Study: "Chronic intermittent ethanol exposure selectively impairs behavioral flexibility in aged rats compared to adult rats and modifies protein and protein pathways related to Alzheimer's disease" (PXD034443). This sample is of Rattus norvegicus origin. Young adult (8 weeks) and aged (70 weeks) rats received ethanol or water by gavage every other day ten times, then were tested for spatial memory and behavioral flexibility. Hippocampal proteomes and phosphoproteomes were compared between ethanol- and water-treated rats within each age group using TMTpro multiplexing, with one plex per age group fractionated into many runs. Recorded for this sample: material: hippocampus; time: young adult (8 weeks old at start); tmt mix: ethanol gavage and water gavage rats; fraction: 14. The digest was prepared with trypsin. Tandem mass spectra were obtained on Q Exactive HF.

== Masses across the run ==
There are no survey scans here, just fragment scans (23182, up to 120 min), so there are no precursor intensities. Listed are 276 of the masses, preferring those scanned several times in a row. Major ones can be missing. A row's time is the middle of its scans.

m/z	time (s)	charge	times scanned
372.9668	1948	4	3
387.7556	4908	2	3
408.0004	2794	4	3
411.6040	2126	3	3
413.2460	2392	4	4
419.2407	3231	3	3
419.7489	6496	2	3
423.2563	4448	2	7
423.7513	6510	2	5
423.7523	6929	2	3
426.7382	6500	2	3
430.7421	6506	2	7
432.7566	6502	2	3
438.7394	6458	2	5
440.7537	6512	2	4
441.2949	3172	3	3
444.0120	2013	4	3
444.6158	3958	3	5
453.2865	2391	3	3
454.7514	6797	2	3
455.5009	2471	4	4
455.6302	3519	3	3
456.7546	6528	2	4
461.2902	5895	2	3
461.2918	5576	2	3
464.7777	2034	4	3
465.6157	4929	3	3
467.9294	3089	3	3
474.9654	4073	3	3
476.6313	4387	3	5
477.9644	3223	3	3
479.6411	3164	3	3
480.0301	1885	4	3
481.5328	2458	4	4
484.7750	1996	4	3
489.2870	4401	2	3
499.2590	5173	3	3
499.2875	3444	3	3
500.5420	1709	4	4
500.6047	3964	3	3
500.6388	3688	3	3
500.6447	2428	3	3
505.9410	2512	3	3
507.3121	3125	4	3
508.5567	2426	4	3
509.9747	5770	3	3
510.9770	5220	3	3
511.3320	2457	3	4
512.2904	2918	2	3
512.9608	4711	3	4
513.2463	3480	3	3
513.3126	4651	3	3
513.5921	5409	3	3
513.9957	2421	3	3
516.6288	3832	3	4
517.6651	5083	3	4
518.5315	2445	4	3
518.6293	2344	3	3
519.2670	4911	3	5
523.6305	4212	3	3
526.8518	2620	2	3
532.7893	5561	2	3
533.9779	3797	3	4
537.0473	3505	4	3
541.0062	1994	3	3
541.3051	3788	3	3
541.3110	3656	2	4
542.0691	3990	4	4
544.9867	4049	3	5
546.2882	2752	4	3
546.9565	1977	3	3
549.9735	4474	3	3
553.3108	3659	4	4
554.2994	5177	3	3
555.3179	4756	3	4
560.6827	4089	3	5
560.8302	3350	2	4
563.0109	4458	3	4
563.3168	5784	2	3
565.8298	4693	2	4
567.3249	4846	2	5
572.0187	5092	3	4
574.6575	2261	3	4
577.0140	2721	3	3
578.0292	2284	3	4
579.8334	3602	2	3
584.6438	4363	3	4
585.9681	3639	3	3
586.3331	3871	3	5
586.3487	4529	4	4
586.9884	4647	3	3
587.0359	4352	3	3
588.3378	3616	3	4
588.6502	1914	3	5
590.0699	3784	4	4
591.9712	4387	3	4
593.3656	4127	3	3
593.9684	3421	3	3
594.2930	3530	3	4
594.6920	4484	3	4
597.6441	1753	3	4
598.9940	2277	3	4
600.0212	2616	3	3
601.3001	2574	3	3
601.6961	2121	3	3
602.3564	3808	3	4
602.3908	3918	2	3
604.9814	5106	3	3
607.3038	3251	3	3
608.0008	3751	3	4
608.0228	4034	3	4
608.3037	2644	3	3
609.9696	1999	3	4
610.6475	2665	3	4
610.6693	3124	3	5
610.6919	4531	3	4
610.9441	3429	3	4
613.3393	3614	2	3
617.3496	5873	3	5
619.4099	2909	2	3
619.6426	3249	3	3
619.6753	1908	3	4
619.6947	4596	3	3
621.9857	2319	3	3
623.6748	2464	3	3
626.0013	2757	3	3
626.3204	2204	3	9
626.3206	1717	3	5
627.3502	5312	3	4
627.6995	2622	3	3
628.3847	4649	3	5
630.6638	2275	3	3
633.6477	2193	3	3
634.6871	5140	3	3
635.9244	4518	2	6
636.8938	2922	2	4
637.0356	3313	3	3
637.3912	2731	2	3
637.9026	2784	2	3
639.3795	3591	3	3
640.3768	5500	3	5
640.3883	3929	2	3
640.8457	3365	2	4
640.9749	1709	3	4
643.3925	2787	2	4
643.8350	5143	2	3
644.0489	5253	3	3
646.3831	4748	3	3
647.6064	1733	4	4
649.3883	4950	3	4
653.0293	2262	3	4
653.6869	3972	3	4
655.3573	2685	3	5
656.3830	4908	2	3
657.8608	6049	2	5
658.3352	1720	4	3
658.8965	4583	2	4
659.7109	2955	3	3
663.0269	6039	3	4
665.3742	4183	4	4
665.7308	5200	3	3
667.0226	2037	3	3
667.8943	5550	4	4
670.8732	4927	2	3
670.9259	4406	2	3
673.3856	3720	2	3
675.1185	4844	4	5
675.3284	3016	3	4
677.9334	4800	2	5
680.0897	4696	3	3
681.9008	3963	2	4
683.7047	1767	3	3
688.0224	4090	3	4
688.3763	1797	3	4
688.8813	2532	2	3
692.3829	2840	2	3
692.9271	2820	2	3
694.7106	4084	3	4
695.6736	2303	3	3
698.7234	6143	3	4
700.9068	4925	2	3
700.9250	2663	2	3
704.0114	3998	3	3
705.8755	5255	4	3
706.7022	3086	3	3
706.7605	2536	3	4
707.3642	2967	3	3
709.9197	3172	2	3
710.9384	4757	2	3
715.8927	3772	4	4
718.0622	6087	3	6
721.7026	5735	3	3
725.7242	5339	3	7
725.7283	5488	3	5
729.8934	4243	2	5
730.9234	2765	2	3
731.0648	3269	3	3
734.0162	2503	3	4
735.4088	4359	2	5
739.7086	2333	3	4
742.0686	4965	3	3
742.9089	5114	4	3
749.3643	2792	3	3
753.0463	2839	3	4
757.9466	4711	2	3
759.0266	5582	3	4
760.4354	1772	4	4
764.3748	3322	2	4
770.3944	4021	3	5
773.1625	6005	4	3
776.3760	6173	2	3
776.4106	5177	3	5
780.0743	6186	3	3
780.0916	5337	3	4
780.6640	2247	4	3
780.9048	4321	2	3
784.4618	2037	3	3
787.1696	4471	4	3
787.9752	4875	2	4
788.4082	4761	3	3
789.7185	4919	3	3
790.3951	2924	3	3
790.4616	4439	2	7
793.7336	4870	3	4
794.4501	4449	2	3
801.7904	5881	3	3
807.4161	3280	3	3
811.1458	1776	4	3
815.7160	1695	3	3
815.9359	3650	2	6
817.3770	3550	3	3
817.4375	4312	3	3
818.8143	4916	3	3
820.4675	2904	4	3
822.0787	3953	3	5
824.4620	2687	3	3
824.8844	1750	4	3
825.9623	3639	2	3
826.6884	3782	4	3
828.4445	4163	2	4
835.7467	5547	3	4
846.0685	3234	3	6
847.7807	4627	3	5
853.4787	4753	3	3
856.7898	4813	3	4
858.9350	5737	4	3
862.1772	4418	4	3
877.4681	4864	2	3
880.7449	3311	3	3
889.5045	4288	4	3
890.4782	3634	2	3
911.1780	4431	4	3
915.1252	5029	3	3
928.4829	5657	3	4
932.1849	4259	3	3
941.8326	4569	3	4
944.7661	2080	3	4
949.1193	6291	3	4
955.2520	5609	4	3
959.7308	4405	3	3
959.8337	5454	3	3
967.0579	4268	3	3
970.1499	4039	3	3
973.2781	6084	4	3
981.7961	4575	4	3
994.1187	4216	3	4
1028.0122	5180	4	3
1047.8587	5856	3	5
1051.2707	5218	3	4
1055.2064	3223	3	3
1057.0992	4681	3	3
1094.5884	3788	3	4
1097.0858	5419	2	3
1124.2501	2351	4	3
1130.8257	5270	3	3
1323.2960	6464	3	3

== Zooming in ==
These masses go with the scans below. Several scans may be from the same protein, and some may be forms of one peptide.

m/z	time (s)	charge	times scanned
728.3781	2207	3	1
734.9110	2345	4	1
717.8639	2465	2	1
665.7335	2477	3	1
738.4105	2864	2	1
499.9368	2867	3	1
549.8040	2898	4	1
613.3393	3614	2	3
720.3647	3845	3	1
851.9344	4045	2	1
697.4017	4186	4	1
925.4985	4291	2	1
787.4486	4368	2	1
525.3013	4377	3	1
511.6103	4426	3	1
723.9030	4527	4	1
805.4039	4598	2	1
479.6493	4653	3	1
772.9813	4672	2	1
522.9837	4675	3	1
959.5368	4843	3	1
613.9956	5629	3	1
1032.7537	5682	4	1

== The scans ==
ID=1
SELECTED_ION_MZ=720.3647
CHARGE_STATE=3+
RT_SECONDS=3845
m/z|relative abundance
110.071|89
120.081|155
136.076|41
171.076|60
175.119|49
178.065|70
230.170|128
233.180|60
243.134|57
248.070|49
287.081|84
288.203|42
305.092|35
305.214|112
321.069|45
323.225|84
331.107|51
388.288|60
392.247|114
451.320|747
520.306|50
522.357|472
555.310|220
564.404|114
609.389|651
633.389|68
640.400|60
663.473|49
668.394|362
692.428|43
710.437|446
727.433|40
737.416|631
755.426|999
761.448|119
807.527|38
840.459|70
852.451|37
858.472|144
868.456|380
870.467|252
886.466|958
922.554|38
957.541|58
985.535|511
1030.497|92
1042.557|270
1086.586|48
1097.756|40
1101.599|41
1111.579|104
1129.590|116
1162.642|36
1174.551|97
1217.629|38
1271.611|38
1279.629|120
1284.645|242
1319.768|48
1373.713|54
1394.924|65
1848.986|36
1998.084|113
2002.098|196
Plausible peptides:
1) [TMTpro]-SYLSMVGSC[Carbamidomethyl]C[Carbamidomethyl]TSAK[TMTpro] (99%)
From: Vitamin D-binding protein (Gc, P04276)
Fragment annotation:
Y immonium 136.076
internal-SC[Carbamidomethyl] 248.070
internal-GSC[Carbamidomethyl]-H2O 287.081
internal-GSC[Carbamidomethyl] 305.092
intact tag 305.214
internal-C[Carbamidomethyl]C[Carbamidomethyl] 321.069
b1 392.247
y1 451.320
y2 522.357
b2 555.310
y3 609.389
a3 640.400
b3 668.394
y4-H2O 692.428
y4 710.437
a4 727.433
b4-H2O 737.416
b4 755.426
y5-H2O 852.451
a5 858.472
b5-H2O 868.456
y5 870.467
b5 886.466
a6 957.541
b6 985.535
y6 1030.497
b7 1042.557
a8 1101.599
b8-H2O 1111.579
b8 1129.590
y8 1174.551
b9-H2O 1271.611

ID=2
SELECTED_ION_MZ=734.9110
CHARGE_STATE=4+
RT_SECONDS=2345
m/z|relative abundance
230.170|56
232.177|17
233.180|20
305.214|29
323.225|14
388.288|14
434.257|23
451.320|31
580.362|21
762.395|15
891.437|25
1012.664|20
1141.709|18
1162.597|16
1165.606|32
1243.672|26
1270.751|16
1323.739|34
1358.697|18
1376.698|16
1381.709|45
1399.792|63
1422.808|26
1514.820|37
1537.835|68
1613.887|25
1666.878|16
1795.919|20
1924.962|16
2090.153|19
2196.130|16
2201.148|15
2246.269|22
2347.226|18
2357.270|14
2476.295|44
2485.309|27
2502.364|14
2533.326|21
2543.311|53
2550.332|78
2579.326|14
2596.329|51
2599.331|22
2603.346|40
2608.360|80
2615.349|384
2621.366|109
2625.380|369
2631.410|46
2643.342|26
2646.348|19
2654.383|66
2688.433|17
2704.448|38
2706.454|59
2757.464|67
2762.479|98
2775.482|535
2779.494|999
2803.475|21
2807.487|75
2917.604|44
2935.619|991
Plausible peptides:
1) [TMTpro]-EQEAEK[TMTpro]VDEEEK[TMTpro]EK[TMTpro] (90%)
From: A-kinase anchor protein 12 (Akap12, Q5QD51)
Fragment annotation:
intact tag 305.214
b1 434.257
y1 451.320
y2 580.362
b4 762.395
b5 891.437
y3 1012.664
y4 1141.709
y5 1270.751
b6 1323.739
y6 1399.792
b7 1422.808
y7 1514.820
b8 1537.835
y8 1613.887
b9 1666.878
b10 1795.919
b11 1924.962
y11 2246.269
b12 2357.270

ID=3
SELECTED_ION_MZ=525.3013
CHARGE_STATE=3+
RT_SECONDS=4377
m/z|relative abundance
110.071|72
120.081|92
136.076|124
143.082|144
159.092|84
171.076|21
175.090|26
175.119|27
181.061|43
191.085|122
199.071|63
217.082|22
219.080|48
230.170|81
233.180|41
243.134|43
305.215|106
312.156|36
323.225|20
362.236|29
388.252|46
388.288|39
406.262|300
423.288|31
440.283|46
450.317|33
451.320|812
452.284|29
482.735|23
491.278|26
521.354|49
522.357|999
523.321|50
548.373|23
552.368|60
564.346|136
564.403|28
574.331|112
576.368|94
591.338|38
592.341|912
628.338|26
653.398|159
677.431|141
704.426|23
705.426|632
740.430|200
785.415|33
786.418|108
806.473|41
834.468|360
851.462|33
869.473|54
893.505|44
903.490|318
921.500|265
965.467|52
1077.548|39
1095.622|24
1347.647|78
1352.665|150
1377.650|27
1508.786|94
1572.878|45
Plausible peptides:
1) [TMTpro]-TWLESMAK[TMTpro] (99%)
From: Dedicator of cytokinesis 10 (Dock10, A0ABK0KZN9)
Fragment annotation:
W immonium 159.092
internal-SM-CO 191.085
internal-ES-H2O 199.071
internal-ES 217.082
internal-SM 219.080
internal-LE 243.134
intact tag 305.215
b1 406.262
y1 451.320
y2 522.357
a2 564.346
b2-H2O 574.331
b2 592.341
y3 653.398
a3 677.431
b3 705.426
y4 740.430
a4 806.473
b4 834.468
y5-H2O 851.462
y5 869.473
a5 893.505
b5-H2O 903.490
b5 921.500

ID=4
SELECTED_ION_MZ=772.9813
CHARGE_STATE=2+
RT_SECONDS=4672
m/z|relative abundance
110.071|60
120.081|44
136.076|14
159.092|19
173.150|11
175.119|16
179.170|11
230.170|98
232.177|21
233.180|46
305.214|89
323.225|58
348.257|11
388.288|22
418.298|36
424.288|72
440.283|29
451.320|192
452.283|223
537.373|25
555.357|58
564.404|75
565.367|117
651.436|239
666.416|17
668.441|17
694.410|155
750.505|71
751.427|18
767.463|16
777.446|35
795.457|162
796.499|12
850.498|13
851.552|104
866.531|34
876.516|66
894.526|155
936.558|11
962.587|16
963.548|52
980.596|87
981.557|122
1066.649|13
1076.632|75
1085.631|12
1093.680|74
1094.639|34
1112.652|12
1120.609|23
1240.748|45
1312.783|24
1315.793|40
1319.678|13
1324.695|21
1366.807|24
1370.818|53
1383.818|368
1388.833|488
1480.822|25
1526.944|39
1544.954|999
Plausible peptides:
1) [TMTpro]-FIETVSLK[TMTpro] (99%)
From: Transmembrane protein 47 (Tmem47, A6IPU9)
Fragment annotation:
F immonium 120.081
intact tag 305.214
a1 424.288
y1 451.320
b1 452.283
a2 537.373
y2 564.404
b2 565.367
y3 651.436
a3 666.416
b3 694.410
y4 750.505
a4 767.463
b4-H2O 777.446
b4 795.457
y5 851.552
a5 866.531
b5-H2O 876.516
b5 894.526
y6-H2O 962.587
b6-H2O 963.548
y6 980.596
b6 981.557
a7 1066.649
b7-H2O 1076.632
y7 1093.680
b7 1094.639
precursor 1544.954

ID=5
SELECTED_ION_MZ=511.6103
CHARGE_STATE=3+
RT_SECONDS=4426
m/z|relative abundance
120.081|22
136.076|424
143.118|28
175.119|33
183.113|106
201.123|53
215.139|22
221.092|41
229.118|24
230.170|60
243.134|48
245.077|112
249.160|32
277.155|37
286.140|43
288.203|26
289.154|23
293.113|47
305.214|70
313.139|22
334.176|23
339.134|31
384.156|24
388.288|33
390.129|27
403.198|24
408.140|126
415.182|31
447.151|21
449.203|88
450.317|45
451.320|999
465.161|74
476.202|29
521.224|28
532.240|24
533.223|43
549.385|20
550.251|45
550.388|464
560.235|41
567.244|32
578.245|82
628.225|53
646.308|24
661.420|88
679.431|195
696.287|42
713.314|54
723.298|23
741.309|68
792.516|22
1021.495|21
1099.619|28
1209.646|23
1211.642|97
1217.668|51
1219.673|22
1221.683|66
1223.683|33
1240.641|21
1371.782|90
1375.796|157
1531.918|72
Plausible peptides:
1) YGIDEYLEVK[TMTpro] (99%)
From: Succinate-semialdehyde dehydrogenase, mitochondrial (Aldh5a1, P51650)
Fragment annotation:
Y immonium 136.076
internal-ID-CO 201.123
internal-LE-CO 215.139
b2 221.092
internal-ID 229.118
internal-LE 243.134
internal-DE 245.077
internal-YL-CO 249.160
internal-YL 277.155
internal-GID 286.140
internal-EY 293.113
intact tag 305.214
b3 334.176
internal-DEY-H2O 390.129
internal-DEY 408.140
internal-GIDE 415.182
b4 449.203
y1 451.320
internal-IDEY 521.224
a5 550.251
y2 550.388
b5-H2O 560.235
b5 578.245
y3-H2O 661.420
y3 679.431
a6 713.314
b6-H2O 723.298
b6 741.309
y4 792.516

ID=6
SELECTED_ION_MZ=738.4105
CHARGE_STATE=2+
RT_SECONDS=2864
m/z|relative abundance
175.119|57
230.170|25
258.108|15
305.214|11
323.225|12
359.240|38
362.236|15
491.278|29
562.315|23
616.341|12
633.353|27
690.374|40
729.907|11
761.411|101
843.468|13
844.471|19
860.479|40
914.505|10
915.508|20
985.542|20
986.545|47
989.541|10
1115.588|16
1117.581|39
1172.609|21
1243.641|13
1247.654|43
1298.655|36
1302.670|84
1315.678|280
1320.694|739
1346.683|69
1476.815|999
Plausible peptides:
1) [TMTpro]-GEAAGAVQELAR (99%)
From: ProSAAS (Pcsk1n, Q9QXU9)
Fragment annotation:
y1 175.119
intact tag 305.214
y3 359.240
b1 362.236
b2 491.278
b3 562.315
y5 616.341
b4 633.353
b5 690.374
b6 761.411
y8 843.468
b7 860.479
y9 914.505
y10 985.542
b9 1117.581

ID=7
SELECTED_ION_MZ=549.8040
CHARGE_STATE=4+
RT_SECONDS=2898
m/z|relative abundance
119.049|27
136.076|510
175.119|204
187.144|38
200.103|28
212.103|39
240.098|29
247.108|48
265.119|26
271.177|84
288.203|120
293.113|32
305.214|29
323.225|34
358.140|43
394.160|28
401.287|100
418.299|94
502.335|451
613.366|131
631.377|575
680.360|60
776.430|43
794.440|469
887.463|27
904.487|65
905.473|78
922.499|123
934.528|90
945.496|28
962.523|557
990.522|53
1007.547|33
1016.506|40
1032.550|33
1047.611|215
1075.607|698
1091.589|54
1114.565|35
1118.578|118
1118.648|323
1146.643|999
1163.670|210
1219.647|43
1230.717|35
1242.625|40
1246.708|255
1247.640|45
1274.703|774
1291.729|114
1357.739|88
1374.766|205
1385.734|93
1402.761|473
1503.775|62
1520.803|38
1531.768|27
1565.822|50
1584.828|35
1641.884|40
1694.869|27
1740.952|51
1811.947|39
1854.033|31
Plausible peptides:
1) K[TMTpro]DREELAQQYETILR (99%)
From: Synaptic vesicle glycoprotein 2A (Sv2a, Q02563)
Fragment annotation:
Y immonium 136.076
y1 175.119
internal-AQ 200.103
internal-YE-CO 265.119
y2-NH3 271.177
y2 288.203
internal-YE 293.113
intact tag 305.214
internal-YET 394.160
y3 401.287
y4 502.335
y5-H2O 613.366
y5 631.377
y6-H2O 776.430
y6 794.440
y7-H2O 904.487
y7-NH3 905.473
y7 922.499
a5 934.528
b5-NH3 945.496
b5 962.523
y8-H2O 1032.550
a6 1047.611
b6 1075.607
a7 1118.648
b7 1146.643
a8 1246.708
b8 1274.703
a9 1374.766
b9-NH3 1385.734
b9 1402.761
b10 1565.822
b11 1694.869

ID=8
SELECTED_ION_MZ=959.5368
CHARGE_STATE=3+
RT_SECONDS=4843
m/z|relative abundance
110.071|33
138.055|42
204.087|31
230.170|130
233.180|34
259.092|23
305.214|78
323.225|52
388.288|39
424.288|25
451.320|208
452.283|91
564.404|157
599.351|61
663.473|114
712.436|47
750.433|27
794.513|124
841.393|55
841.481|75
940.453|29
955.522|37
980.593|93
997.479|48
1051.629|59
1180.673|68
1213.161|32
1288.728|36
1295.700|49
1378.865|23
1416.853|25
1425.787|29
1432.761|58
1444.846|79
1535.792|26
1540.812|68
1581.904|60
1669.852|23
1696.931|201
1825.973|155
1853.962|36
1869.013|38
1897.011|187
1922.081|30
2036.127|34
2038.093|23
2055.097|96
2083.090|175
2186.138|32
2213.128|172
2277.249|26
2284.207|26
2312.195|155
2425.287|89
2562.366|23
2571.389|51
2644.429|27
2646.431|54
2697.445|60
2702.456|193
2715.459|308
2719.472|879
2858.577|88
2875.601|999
Plausible peptides:
1) [TMTpro]-FFLENGK[TMTpro]HDEAWMVLK[TMTpro] (99%)
From: Synaptic vesicle glycoprotein 2A (Sv2a, Q02563)
Fragment annotation:
H immonium 110.071
intact tag 305.214
a1 424.288
y1 451.320
b1 452.283
y2 564.404
b2 599.351
y3 663.473
b3 712.436
y4 794.513
b4 841.481
b5 955.522
y5 980.593
y6 1051.629
y7 1180.673
y15++ 1213.161
y8 1295.700
a7 1416.853
y9 1432.761
b7 1444.846
b8 1581.904
b9 1696.931
b10 1825.973
a11 1869.013
b11 1897.011
y11 1922.081
y12 2036.127
a12 2055.097
b12 2083.090

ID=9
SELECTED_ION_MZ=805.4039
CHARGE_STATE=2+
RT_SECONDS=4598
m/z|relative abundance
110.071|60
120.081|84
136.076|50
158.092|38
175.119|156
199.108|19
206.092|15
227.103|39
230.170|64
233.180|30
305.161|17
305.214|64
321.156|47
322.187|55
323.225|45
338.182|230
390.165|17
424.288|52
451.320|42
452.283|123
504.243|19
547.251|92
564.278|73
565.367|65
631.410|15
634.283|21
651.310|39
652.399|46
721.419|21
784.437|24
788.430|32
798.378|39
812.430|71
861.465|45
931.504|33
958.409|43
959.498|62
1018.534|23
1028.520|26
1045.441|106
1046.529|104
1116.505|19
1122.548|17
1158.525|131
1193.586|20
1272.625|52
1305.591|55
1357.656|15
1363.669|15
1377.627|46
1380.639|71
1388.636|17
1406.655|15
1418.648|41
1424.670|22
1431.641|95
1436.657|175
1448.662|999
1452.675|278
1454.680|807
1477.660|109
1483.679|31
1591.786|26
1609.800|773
Plausible peptides:
1) [TMTpro]-FLSC[Carbamidomethyl]FSPEYR (99%)
From: Synaptic vesicle glycoprotein 2A (Sv2a, Q02563)
Fragment annotation:
F immonium 120.081
Y immonium 136.076
y1-NH3 158.092
y1 175.119
intact tag 305.214
y2-NH3 321.156
y2 338.182
internal-PEY 390.165
a1 424.288
b1 452.283
y4-NH3 547.251
y4 564.278
b2 565.367
y5-NH3 634.283
y5 651.310
b3 652.399
a4 784.437
y6 798.378
b4 812.430
a5 931.504
y7 958.409
b5 959.498
a6 1018.534
b6-H2O 1028.520
y8 1045.441
b6 1046.529
y9 1158.525
b8 1272.625
precursor 1609.800

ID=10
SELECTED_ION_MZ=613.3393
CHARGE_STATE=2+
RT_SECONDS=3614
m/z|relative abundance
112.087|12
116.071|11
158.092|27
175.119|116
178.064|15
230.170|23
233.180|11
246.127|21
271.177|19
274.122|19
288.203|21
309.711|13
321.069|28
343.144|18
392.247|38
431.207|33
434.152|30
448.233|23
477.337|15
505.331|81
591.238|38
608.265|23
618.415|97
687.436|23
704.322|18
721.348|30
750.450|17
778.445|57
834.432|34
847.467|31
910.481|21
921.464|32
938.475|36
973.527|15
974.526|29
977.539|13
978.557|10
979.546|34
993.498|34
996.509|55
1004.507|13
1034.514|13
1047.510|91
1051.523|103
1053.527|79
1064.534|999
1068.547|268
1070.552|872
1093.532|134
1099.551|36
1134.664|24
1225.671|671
Plausible peptides:
1) [TMTpro]-SILC[Carbamidomethyl]C[Carbamidomethyl]LR (99%)
From: Prostaglandin E synthase 3 (Ptges3, P83868)
Fragment annotation:
R-NH3 immonium 112.087
y1-NH3 158.092
y1 175.119
y2-NH3 271.177
y2 288.203
b1 392.247
y3-NH3 431.207
y3 448.233
a2 477.337
b2 505.331
y4-NH3 591.238
y4 608.265
b3 618.415
y5-NH3 704.322
y5 721.348
a4 750.450
b4 778.445
y6 834.432
a5 910.481
b5 938.475
precursor 1225.671

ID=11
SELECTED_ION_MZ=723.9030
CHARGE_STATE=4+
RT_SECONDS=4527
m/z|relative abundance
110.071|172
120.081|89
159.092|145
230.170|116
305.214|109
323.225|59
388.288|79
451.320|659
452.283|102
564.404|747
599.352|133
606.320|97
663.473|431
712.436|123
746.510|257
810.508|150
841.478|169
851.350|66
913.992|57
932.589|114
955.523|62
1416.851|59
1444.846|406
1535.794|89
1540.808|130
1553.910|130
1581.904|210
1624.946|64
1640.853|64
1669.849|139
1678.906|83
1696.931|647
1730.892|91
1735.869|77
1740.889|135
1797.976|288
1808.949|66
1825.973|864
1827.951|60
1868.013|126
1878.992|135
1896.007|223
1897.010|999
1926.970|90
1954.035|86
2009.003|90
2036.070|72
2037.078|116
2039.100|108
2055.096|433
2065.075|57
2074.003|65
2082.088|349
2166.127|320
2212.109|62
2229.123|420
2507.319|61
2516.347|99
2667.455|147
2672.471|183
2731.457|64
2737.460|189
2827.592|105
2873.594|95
Relative to scan 8, this peptide measures about 15.99 Da heavier. Shared peaks include scan 8's b7, b8, b9, b10, b11, y1, y2 and y3. Shifted by that mass: scan 8's y4 to 810.508.
Plausible peptides:
1) [TMTpro]-FFLENGK[TMTpro]HDEAWM[Oxidation]VLK[TMTpro] (99%)
From: Synaptic vesicle glycoprotein 2A (Sv2a, Q02563)
Fragment annotation:
H immonium 110.071
F immonium 120.081
W immonium 159.092
intact tag 305.214
y1 451.320
b1 452.283
y2 564.404
b2 599.352
y3 663.473
b3 712.436
y4-CH4SO 746.510
y4 810.508
b4 841.478
y5-CH4SO 932.589
b5 955.523
a7 1416.851
b7 1444.846
a8 1553.910
b8 1581.904
b9-H2O 1678.906
b9 1696.931
a10 1797.976
b10-NH3 1808.949
b10 1825.973
b11-H2O 1878.992
b11 1897.010
b12-H2O 2065.075
b13-CH4SO 2166.127
b13-H2O 2212.109

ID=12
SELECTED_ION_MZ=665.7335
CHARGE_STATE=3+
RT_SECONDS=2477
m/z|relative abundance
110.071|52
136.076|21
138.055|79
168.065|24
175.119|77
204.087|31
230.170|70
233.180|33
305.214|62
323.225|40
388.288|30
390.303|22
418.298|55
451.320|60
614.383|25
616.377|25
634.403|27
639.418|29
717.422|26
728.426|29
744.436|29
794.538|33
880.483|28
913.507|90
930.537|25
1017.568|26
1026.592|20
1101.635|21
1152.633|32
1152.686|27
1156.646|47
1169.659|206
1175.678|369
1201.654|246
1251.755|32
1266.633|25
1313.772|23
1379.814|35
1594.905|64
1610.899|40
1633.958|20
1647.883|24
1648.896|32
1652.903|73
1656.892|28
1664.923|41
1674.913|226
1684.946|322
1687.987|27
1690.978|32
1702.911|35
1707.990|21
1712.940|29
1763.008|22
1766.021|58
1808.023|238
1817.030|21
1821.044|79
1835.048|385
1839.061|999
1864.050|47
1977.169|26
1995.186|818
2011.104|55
Plausible peptides:
1) [TMTpro]-GK[TMTpro]PSSSVQGTGLIR (90%)
From: Rho GTPase-activating protein 12 (Arhgap12, A0A8I6AN18)
Fragment annotation:
y1 175.119
intact tag 305.214
y6 616.377
y7 744.436
b2 794.538
y9-NH3 913.507
y9 930.537
y10 1017.568
b6 1152.686
y12 1201.654
b7 1251.755
b8 1379.814
b11 1594.905
y13 1633.958
b12 1707.990
precursor 1995.186

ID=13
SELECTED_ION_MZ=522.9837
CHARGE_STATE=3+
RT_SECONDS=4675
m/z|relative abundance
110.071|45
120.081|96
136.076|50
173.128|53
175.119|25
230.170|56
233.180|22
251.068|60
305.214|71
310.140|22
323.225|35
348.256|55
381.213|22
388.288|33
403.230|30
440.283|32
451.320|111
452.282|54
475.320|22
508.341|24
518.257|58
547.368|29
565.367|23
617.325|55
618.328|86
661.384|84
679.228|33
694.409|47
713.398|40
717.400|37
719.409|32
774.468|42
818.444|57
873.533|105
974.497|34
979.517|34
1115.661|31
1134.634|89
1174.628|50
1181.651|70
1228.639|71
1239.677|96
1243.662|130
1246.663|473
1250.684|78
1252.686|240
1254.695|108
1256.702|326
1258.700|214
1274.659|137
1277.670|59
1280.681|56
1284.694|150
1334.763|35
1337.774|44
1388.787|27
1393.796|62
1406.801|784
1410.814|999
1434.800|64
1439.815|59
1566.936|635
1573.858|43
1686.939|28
Plausible peptides: unidentified

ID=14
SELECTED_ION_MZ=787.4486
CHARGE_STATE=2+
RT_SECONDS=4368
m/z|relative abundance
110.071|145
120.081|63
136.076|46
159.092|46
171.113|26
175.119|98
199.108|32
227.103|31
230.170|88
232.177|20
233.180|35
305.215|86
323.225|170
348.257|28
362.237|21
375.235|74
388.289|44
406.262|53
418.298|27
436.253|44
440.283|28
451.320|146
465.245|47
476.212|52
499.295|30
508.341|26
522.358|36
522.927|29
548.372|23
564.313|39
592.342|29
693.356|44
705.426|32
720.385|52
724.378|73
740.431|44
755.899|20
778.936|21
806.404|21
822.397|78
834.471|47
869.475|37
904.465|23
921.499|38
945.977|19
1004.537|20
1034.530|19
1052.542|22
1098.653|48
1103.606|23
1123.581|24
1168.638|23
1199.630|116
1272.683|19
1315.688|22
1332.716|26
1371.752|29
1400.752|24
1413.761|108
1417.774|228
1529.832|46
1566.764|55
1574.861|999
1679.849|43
Same neutral mass as scan 3, at another charge and at about the same time. The peaks in common include scan 3's b2, b3, b4, b5, y1, y2, y4 and y5.
Plausible peptides:
1) [TMTpro]-TWLESMAK[TMTpro] (99%)
From: Dedicator of cytokinesis 10 (Dock10, A0ABK0KZN9)
Fragment annotation:
W immonium 159.092
intact tag 305.215
b1 406.262
y1 451.320
y2 522.358
b2 592.342
b3 705.426
y4 740.431
precursor-NH3++ 778.936
b4 834.471
y5 869.475
b5 921.499
b6-H2O 1034.530
b6 1052.542
b7 1123.581
y7 1168.638

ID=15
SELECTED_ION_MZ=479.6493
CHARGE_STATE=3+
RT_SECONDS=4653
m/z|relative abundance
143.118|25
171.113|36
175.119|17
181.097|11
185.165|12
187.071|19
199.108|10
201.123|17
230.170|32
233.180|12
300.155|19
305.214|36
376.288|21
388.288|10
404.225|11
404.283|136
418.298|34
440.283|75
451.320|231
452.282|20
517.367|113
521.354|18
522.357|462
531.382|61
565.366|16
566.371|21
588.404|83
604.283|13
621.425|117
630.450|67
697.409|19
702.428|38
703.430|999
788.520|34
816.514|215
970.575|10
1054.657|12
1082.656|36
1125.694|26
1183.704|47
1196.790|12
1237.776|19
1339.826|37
Plausible peptides:
1) [TMTpro]-VLADIVAK[TMTpro] (99%)
From: Dedicator of cytokinesis 10 (Dock10, A0ABK0KZN9)
Fragment annotation:
internal-VA-CO 143.118
internal-VA 171.113
internal-AD 187.071
internal-LAD 300.155
intact tag 305.214
a1 376.288
b1 404.283
y1 451.320
b2 517.367
y2 522.357
b3 588.404
y3 621.425
b4 703.430
a5 788.520
b5 816.514

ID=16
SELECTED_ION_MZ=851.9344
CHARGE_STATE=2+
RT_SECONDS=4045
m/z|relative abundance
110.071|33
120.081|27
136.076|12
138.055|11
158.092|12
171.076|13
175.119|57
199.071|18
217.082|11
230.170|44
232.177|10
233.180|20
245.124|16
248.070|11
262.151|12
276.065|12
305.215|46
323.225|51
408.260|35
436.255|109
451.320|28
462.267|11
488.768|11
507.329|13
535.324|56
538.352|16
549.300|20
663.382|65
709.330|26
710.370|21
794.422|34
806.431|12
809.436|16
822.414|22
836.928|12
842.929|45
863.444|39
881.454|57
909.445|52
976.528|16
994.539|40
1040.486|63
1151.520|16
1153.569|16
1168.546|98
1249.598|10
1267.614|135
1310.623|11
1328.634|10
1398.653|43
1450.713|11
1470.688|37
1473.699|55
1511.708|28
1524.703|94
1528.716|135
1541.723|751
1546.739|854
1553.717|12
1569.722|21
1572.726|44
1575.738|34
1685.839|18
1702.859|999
Plausible peptides:
1) [TMTpro]-MVQMSIC[Carbamidomethyl]SSLSR (99%)
From: 3'(2'),5'-bisphosphate nucleotidase 1 (Bpnt1, Q9Z1N4)
Fragment annotation:
y1-NH3 158.092
y1 175.119
y2-NH3 245.124
y2 262.151
intact tag 305.215
a1 408.260
b1 436.255
y4 462.267
a2 507.329
b2 535.324
y5 549.300
b3 663.382
y6 709.330
b4 794.422
y7 822.414
precursor-H2O++ 842.929
b5-H2O 863.444
b5 881.454
y8 909.445
b6-H2O 976.528
b6 994.539
y9 1040.486
y10-NH3 1151.520
y10 1168.546
y11-H2O 1249.598
y11 1267.614
b9-H2O 1310.623
b9 1328.634
precursor 1702.859

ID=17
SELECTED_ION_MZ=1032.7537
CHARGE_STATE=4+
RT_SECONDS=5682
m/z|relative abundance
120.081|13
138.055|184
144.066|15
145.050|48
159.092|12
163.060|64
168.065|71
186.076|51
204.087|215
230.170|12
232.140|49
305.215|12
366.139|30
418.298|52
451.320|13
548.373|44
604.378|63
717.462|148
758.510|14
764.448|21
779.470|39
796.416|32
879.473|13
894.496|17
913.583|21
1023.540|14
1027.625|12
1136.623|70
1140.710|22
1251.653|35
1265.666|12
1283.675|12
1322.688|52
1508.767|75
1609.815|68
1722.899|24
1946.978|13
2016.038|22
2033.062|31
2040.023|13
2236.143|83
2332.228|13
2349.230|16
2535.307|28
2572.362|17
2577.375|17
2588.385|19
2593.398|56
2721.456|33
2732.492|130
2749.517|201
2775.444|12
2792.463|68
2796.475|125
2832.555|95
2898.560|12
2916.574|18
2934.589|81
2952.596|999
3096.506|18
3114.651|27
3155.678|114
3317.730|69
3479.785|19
Plausible peptides:
1) [TMTpro]-LWLPVN[Glycan:HexNAc2Hex6]LTWADLEDK[TMTpro]DGR (90%)
From: Ceramide synthase 2 (Cers2, Q3T1K1)
Fragment annotation:
HexNAc fragment 138.055
HexNAc fragment 144.066
W immonium 159.092
HexNAc-2H2O 168.065
HexNAc-H2O 186.076
HexNAc 204.087
y2 232.140
intact tag 305.215
HexHexNAc 366.139
b1 418.298
b2 604.378
b3 717.462
y4 779.470
y5 894.496
b5 913.583
y6 1023.540
b6 1027.625
y7 1136.623
b7 1140.710
y8 1251.653
y9 1322.688
y10 1508.767
y11 1609.815
y12 1722.899
y15-NH3 2016.038
y15 2033.062
y17 2332.228
Y0 2749.517
Y1 2952.596
Y2 3155.678
Y3 3317.730
Y4 3479.785

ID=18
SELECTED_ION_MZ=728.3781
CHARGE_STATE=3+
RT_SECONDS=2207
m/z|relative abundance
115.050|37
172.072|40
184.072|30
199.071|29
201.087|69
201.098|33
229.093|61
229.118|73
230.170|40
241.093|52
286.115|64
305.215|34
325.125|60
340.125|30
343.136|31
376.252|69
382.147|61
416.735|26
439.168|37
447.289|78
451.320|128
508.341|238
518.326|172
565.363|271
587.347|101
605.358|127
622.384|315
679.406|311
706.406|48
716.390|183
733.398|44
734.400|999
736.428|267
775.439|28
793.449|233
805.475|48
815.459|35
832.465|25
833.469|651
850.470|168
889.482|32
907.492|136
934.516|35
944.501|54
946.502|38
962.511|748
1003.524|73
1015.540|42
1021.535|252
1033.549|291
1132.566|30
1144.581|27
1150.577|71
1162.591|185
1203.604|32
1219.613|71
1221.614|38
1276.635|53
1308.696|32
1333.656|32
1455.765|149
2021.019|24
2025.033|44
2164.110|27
Plausible peptides:
1) [TMTpro]-AAASEVEAEGGGGGGGGGGK[TMTpro] (99%)
From: vitamin-K-epoxide reductase (warfarin-sensitive) (Vkorc1l1, A0ABK0LTA0)
Fragment annotation:
internal-GG 115.050
internal-GGG 172.072
internal-EA 201.087
internal-GGGG 229.093
internal-EV 229.118
intact tag 305.215
b1 376.252
b2 447.289
y1 451.320
y2 508.341
b3 518.326
y3 565.363
b4-H2O 587.347
b4 605.358
y4 622.384
y5 679.406
a5 706.406
b5-H2O 716.390
b5 734.400
y6 736.428
y7 793.449
a6 805.475
b6-H2O 815.459
b6 833.469
y8 850.470
y9 907.492
a7 934.516
b7-H2O 944.501
b7 962.511
b8-H2O 1015.540
y11 1021.535
b8 1033.549
y12-H2O 1132.566
b9-H2O 1144.581
y12 1150.577
b9 1162.591
y13-H2O 1203.604
b10 1219.613
y13 1221.614
b11 1276.635
b12 1333.656

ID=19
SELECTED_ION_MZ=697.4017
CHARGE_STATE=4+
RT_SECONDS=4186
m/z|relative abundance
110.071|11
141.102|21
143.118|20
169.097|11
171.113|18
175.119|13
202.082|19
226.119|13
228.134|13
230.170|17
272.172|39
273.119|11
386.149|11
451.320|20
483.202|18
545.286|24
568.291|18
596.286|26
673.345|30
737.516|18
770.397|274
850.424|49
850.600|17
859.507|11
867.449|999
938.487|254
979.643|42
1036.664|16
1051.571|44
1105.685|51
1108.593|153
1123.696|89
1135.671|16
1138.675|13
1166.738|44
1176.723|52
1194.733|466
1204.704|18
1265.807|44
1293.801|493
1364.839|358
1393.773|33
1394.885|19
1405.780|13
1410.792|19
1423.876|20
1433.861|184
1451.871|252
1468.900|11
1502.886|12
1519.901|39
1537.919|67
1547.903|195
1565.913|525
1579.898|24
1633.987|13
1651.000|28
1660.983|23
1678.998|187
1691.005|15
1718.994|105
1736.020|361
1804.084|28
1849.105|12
Plausible peptides:
1) [TMTpro]-K[TMTpro]LEGSAVASNLGIAPPQC[Carbamidomethyl]IPR (99%)
From: SAM and SH3 domain containing 1 (Sash1, A0A8I6GLI1)
Fragment annotation:
internal-AP-CO 141.102
internal-AV-CO 143.118
internal-AP 169.097
internal-AV 171.113
y1 175.119
internal-SN 202.082
internal-PQ 226.119
internal-NL 228.134
y2 272.172
internal-ASN 273.119
internal-PQC[Carbamidomethyl] 386.149
internal-PPQC[Carbamidomethyl] 483.202
y4 545.286
internal-PPQC[Carbamidomethyl]I 596.286
y5 673.345
b1 737.516
y6 770.397
y7-NH3 850.424
b2 850.600
b12-H2O++ 859.507
y7 867.449
y8 938.487
b3 979.643
b4 1036.664
y9 1051.571
b5-H2O 1105.685
y10 1108.593
b5 1123.696
a6 1166.738
b6-H2O 1176.723
b6 1194.733
a7 1265.807
b7 1293.801
b8 1364.839
a9 1423.876
b9-H2O 1433.861
b9 1451.871
a10 1537.919
b10-H2O 1547.903
b10 1565.913
a11 1651.000
b11-H2O 1660.983
b11 1678.998
b12-NH3 1718.994
b12 1736.020
b13 1849.105

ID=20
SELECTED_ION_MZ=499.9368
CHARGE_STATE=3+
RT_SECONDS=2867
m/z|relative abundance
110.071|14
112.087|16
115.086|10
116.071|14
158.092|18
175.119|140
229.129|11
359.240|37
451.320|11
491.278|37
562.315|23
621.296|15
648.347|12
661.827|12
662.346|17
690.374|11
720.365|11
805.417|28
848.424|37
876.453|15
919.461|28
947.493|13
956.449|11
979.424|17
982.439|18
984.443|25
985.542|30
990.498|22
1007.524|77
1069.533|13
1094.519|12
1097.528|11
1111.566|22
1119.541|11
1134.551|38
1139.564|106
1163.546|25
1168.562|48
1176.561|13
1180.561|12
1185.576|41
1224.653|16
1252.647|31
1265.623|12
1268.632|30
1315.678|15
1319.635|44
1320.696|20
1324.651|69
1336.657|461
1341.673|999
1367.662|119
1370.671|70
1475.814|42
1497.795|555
Relative to scan 6, this peptide measures about 21.98 Da heavier. The peaks in common include that scan's b2, b3, b5, y1 and y3. Shifted by that mass: scan 6's b9 to 1139.564, y10 to 1007.524.
Plausible peptides:
1) [TMTpro]-GEAAGAVQELAR, carrying a sodium ion in place of a proton (+21.982 Da) at an undetermined site (90%)
From: ProSAAS (Pcsk1n, Q9QXU9)
Fragment annotation:
R-NH3 immonium 112.087
y1-NH3 158.092
y1 175.119
y2-NH3 229.129
y3 359.240
b2 491.278
b3 562.315
y5-NH3 621.296
b5 690.374
y6-NH3 720.365
y8-NH3 848.424
y9-NH3 919.461
y10-NH3 990.498
y10 1007.524
a9 1111.566
y11-NH3 1119.541
b9 1139.564
a10 1224.653
b10 1252.647
precursor 1497.795

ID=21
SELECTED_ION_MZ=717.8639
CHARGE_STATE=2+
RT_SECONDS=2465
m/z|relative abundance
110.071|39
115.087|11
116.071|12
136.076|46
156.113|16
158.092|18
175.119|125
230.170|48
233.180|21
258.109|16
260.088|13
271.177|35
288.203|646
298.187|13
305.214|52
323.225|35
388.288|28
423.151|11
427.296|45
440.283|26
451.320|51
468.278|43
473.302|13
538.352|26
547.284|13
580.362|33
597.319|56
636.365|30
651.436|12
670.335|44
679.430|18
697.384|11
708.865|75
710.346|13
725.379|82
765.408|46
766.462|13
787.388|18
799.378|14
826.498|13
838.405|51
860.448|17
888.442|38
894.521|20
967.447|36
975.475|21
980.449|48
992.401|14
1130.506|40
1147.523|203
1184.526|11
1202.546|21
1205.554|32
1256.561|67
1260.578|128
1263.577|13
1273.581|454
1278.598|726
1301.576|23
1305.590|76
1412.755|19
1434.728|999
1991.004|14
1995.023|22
Plausible peptides:
1) [TMTpro]-YEQYSGDIR (99%)
From: Dedicator of cytokinesis 10 (Dock10, A0ABK0KZN9)
Fragment annotation:
Y immonium 136.076
y1-NH3 158.092
y1 175.119
internal-SGD 260.088
y2-NH3 271.177
y2 288.203
intact tag 305.214
internal-YSGD 423.151
a1 440.283
b1 468.278
y5 547.284
b2 597.319
a3 697.384
y6 710.346
b3 725.379
y7 838.405
a4 860.448
b4 888.442
y8 967.447
b5 975.475
b7 1147.523
precursor 1434.728

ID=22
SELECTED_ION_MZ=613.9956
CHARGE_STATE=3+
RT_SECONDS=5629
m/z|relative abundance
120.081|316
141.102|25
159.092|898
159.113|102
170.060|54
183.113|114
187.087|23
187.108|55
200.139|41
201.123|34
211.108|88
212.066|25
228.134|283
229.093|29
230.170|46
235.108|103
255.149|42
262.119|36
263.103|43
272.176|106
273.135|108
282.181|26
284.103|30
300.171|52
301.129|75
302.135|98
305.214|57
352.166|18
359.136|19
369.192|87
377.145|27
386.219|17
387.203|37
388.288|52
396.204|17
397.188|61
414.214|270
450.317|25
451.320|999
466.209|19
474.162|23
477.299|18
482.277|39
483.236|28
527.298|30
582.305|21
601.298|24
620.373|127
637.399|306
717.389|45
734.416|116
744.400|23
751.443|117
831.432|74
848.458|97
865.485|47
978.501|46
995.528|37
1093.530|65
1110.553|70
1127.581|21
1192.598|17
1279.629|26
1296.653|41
Plausible peptides:
1) LNWLSVDFNNWK[TMTpro] (99%)
From: Prostaglandin E synthase 3 (Ptges3, P83868)
Fragment annotation:
F immonium 120.081
W immonium 159.092
internal-SV-CO 159.113
internal-LS-H2O 183.113
internal-SV 187.108
a2 200.139
internal-LS 201.123
b2-NH3 211.108
b2 228.134
internal-NN 229.093
internal-DF-CO 235.108
internal-FN 262.119
internal-DF 263.103
internal-WL-CO 272.176
internal-NW-CO 273.135
internal-WL 300.171
internal-NW 301.129
internal-SVD 302.135
intact tag 305.214
internal-WLS-H2O 369.192
internal-DFN 377.145
a3 386.219
internal-WLS 387.203
b3-H2O 396.204
b3-NH3 397.188
b3 414.214
y1 451.320
b4 527.298
y2-NH3 620.373
y2 637.399
y3-NH3 734.416
y3 751.443
y4-NH3 848.458
y4 865.485
y5-NH3 995.528
y6-NH3 1110.553
y6 1127.581
y8-NH3 1296.653

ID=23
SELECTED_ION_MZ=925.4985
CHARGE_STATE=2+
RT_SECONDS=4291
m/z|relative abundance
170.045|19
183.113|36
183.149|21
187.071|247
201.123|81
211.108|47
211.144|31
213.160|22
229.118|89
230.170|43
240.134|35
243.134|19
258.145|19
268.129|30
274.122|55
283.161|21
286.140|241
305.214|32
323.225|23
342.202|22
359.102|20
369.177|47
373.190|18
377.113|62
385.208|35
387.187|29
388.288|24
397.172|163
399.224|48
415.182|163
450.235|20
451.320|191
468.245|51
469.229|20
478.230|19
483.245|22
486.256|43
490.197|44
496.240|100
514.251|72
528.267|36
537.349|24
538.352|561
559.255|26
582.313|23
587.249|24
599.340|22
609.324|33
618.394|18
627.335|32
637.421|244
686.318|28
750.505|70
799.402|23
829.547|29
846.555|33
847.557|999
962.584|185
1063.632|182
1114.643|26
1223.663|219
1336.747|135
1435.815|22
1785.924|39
Plausible peptides:
1) EVGEVLC[Carbamidomethyl]TDPLVSK[TMTpro] (99%)
From: Succinate-semialdehyde dehydrogenase, mitochondrial (Aldh5a1, P51650)
Fragment annotation:
internal-PL-CO 183.149
internal-GE 187.071
a2 201.123
b2-H2O 211.108
internal-PL 211.144
internal-VL 213.160
b2 229.118
a3 258.145
b3-H2O 268.129
internal-LC[Carbamidomethyl] 274.122
b3 286.140
intact tag 305.214
internal-EVL 342.202
internal-C[Carbamidomethyl]TD-H2O 359.102
internal-VLC[Carbamidomethyl] 373.190
internal-C[Carbamidomethyl]TD 377.113
internal-VGEV 385.208
a4 387.187
b4-H2O 397.172
internal-GEVL 399.224
b4 415.182
y1 451.320
a5 486.256
internal-LC[Carbamidomethyl]TD 490.197
b5-H2O 496.240
b5 514.251
y2 538.352
a6 599.340
b6-H2O 609.324
b6 627.335
y3 637.421
y4 750.505
y5-H2O 829.547
y5 847.557
y6 962.584
y7 1063.632
y8 1223.663
y9 1336.747
y10 1435.815

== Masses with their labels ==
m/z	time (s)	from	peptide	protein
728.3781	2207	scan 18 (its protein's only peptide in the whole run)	[TMTpro]-AAASEVEAEGGGGGGGGGGK[TMTpro]	Vkorc1l1 (rests on one peptide)
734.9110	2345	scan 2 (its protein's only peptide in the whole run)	[TMTpro]-EQEAEK[TMTpro]VDEEEK[TMTpro]EK[TMTpro]	Akap12 (rests on one peptide)
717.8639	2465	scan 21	[TMTpro]-YEQYSGDIR	Dock10
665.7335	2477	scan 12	[TMTpro]-GK[TMTpro]PSSSVQGTGLIR	Arhgap12
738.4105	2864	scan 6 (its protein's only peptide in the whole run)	[TMTpro]-GEAAGAVQELAR	Pcsk1n (rests on one peptide)
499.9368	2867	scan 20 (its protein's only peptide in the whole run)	[TMTpro]-GEAAGAVQELAR plus a sodium ion in place of a proton (+21.982 Da), site not determined	Pcsk1n (rests on one peptide)
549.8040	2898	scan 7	K[TMTpro]DREELAQQYETILR	Sv2a
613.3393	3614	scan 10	[TMTpro]-SILC[Carbamidomethyl]C[Carbamidomethyl]LR	Ptges3
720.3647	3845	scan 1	[TMTpro]-SYLSMVGSC[Carbamidomethyl]C[Carbamidomethyl]TSAK[TMTpro]	Gc
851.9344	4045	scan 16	[TMTpro]-MVQMSIC[Carbamidomethyl]SSLSR	Bpnt1
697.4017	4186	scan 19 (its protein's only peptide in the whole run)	[TMTpro]-K[TMTpro]LEGSAVASNLGIAPPQC[Carbamidomethyl]IPR	Sash1 (rests on one peptide)
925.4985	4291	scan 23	EVGEVLC[Carbamidomethyl]TDPLVSK[TMTpro]	Aldh5a1
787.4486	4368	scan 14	[TMTpro]-TWLESMAK[TMTpro]	Dock10
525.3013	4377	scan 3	[TMTpro]-TWLESMAK[TMTpro]	Dock10
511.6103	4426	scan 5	YGIDEYLEVK[TMTpro]	Aldh5a1
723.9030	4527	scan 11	[TMTpro]-FFLENGK[TMTpro]HDEAWM[Oxidation]VLK[TMTpro]	Sv2a
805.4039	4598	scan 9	[TMTpro]-FLSC[Carbamidomethyl]FSPEYR	Sv2a
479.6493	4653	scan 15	[TMTpro]-VLADIVAK[TMTpro]	Dock10
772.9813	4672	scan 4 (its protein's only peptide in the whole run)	[TMTpro]-FIETVSLK[TMTpro]	Tmem47 (rests on one peptide)
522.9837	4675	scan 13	no label	-
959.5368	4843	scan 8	[TMTpro]-FFLENGK[TMTpro]HDEAWMVLK[TMTpro]	Sv2a
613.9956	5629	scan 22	LNWLSVDFNNWK[TMTpro]	Ptges3
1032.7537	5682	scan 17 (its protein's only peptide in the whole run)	[TMTpro]-LWLPVN[Glycan:HexNAc2Hex6]LTWADLEDK[TMTpro]DGR	Cers2 (rests on one peptide)

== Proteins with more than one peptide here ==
- Scans 3, 14, 15 and 21: 3 peptides of Dedicator of cytokinesis 10 (Dock10, A0ABK0KZN9). These scans cover residues 140-148, 941-948 and 1714-1721 of its 2209 residues.
- Scans 5 and 23: 2 peptides of Succinate-semialdehyde dehydrogenase, mitochondrial (Aldh5a1, P51650). These scans cover residues 254-267 and 507-516 of its 523 residues.
- Scans 7, 8, 9 and 11: 3 peptides of Synaptic vesicle glycoprotein 2A (Sv2a, Q02563). These scans cover residues 143-157, 360-375 and 435-444 of its 742 residues.
- Scans 10 and 22: 2 peptides of Prostaglandin E synthase 3 (Ptges3, P83868). These scans cover residues 72-78 and 96-107 of its 160 residues.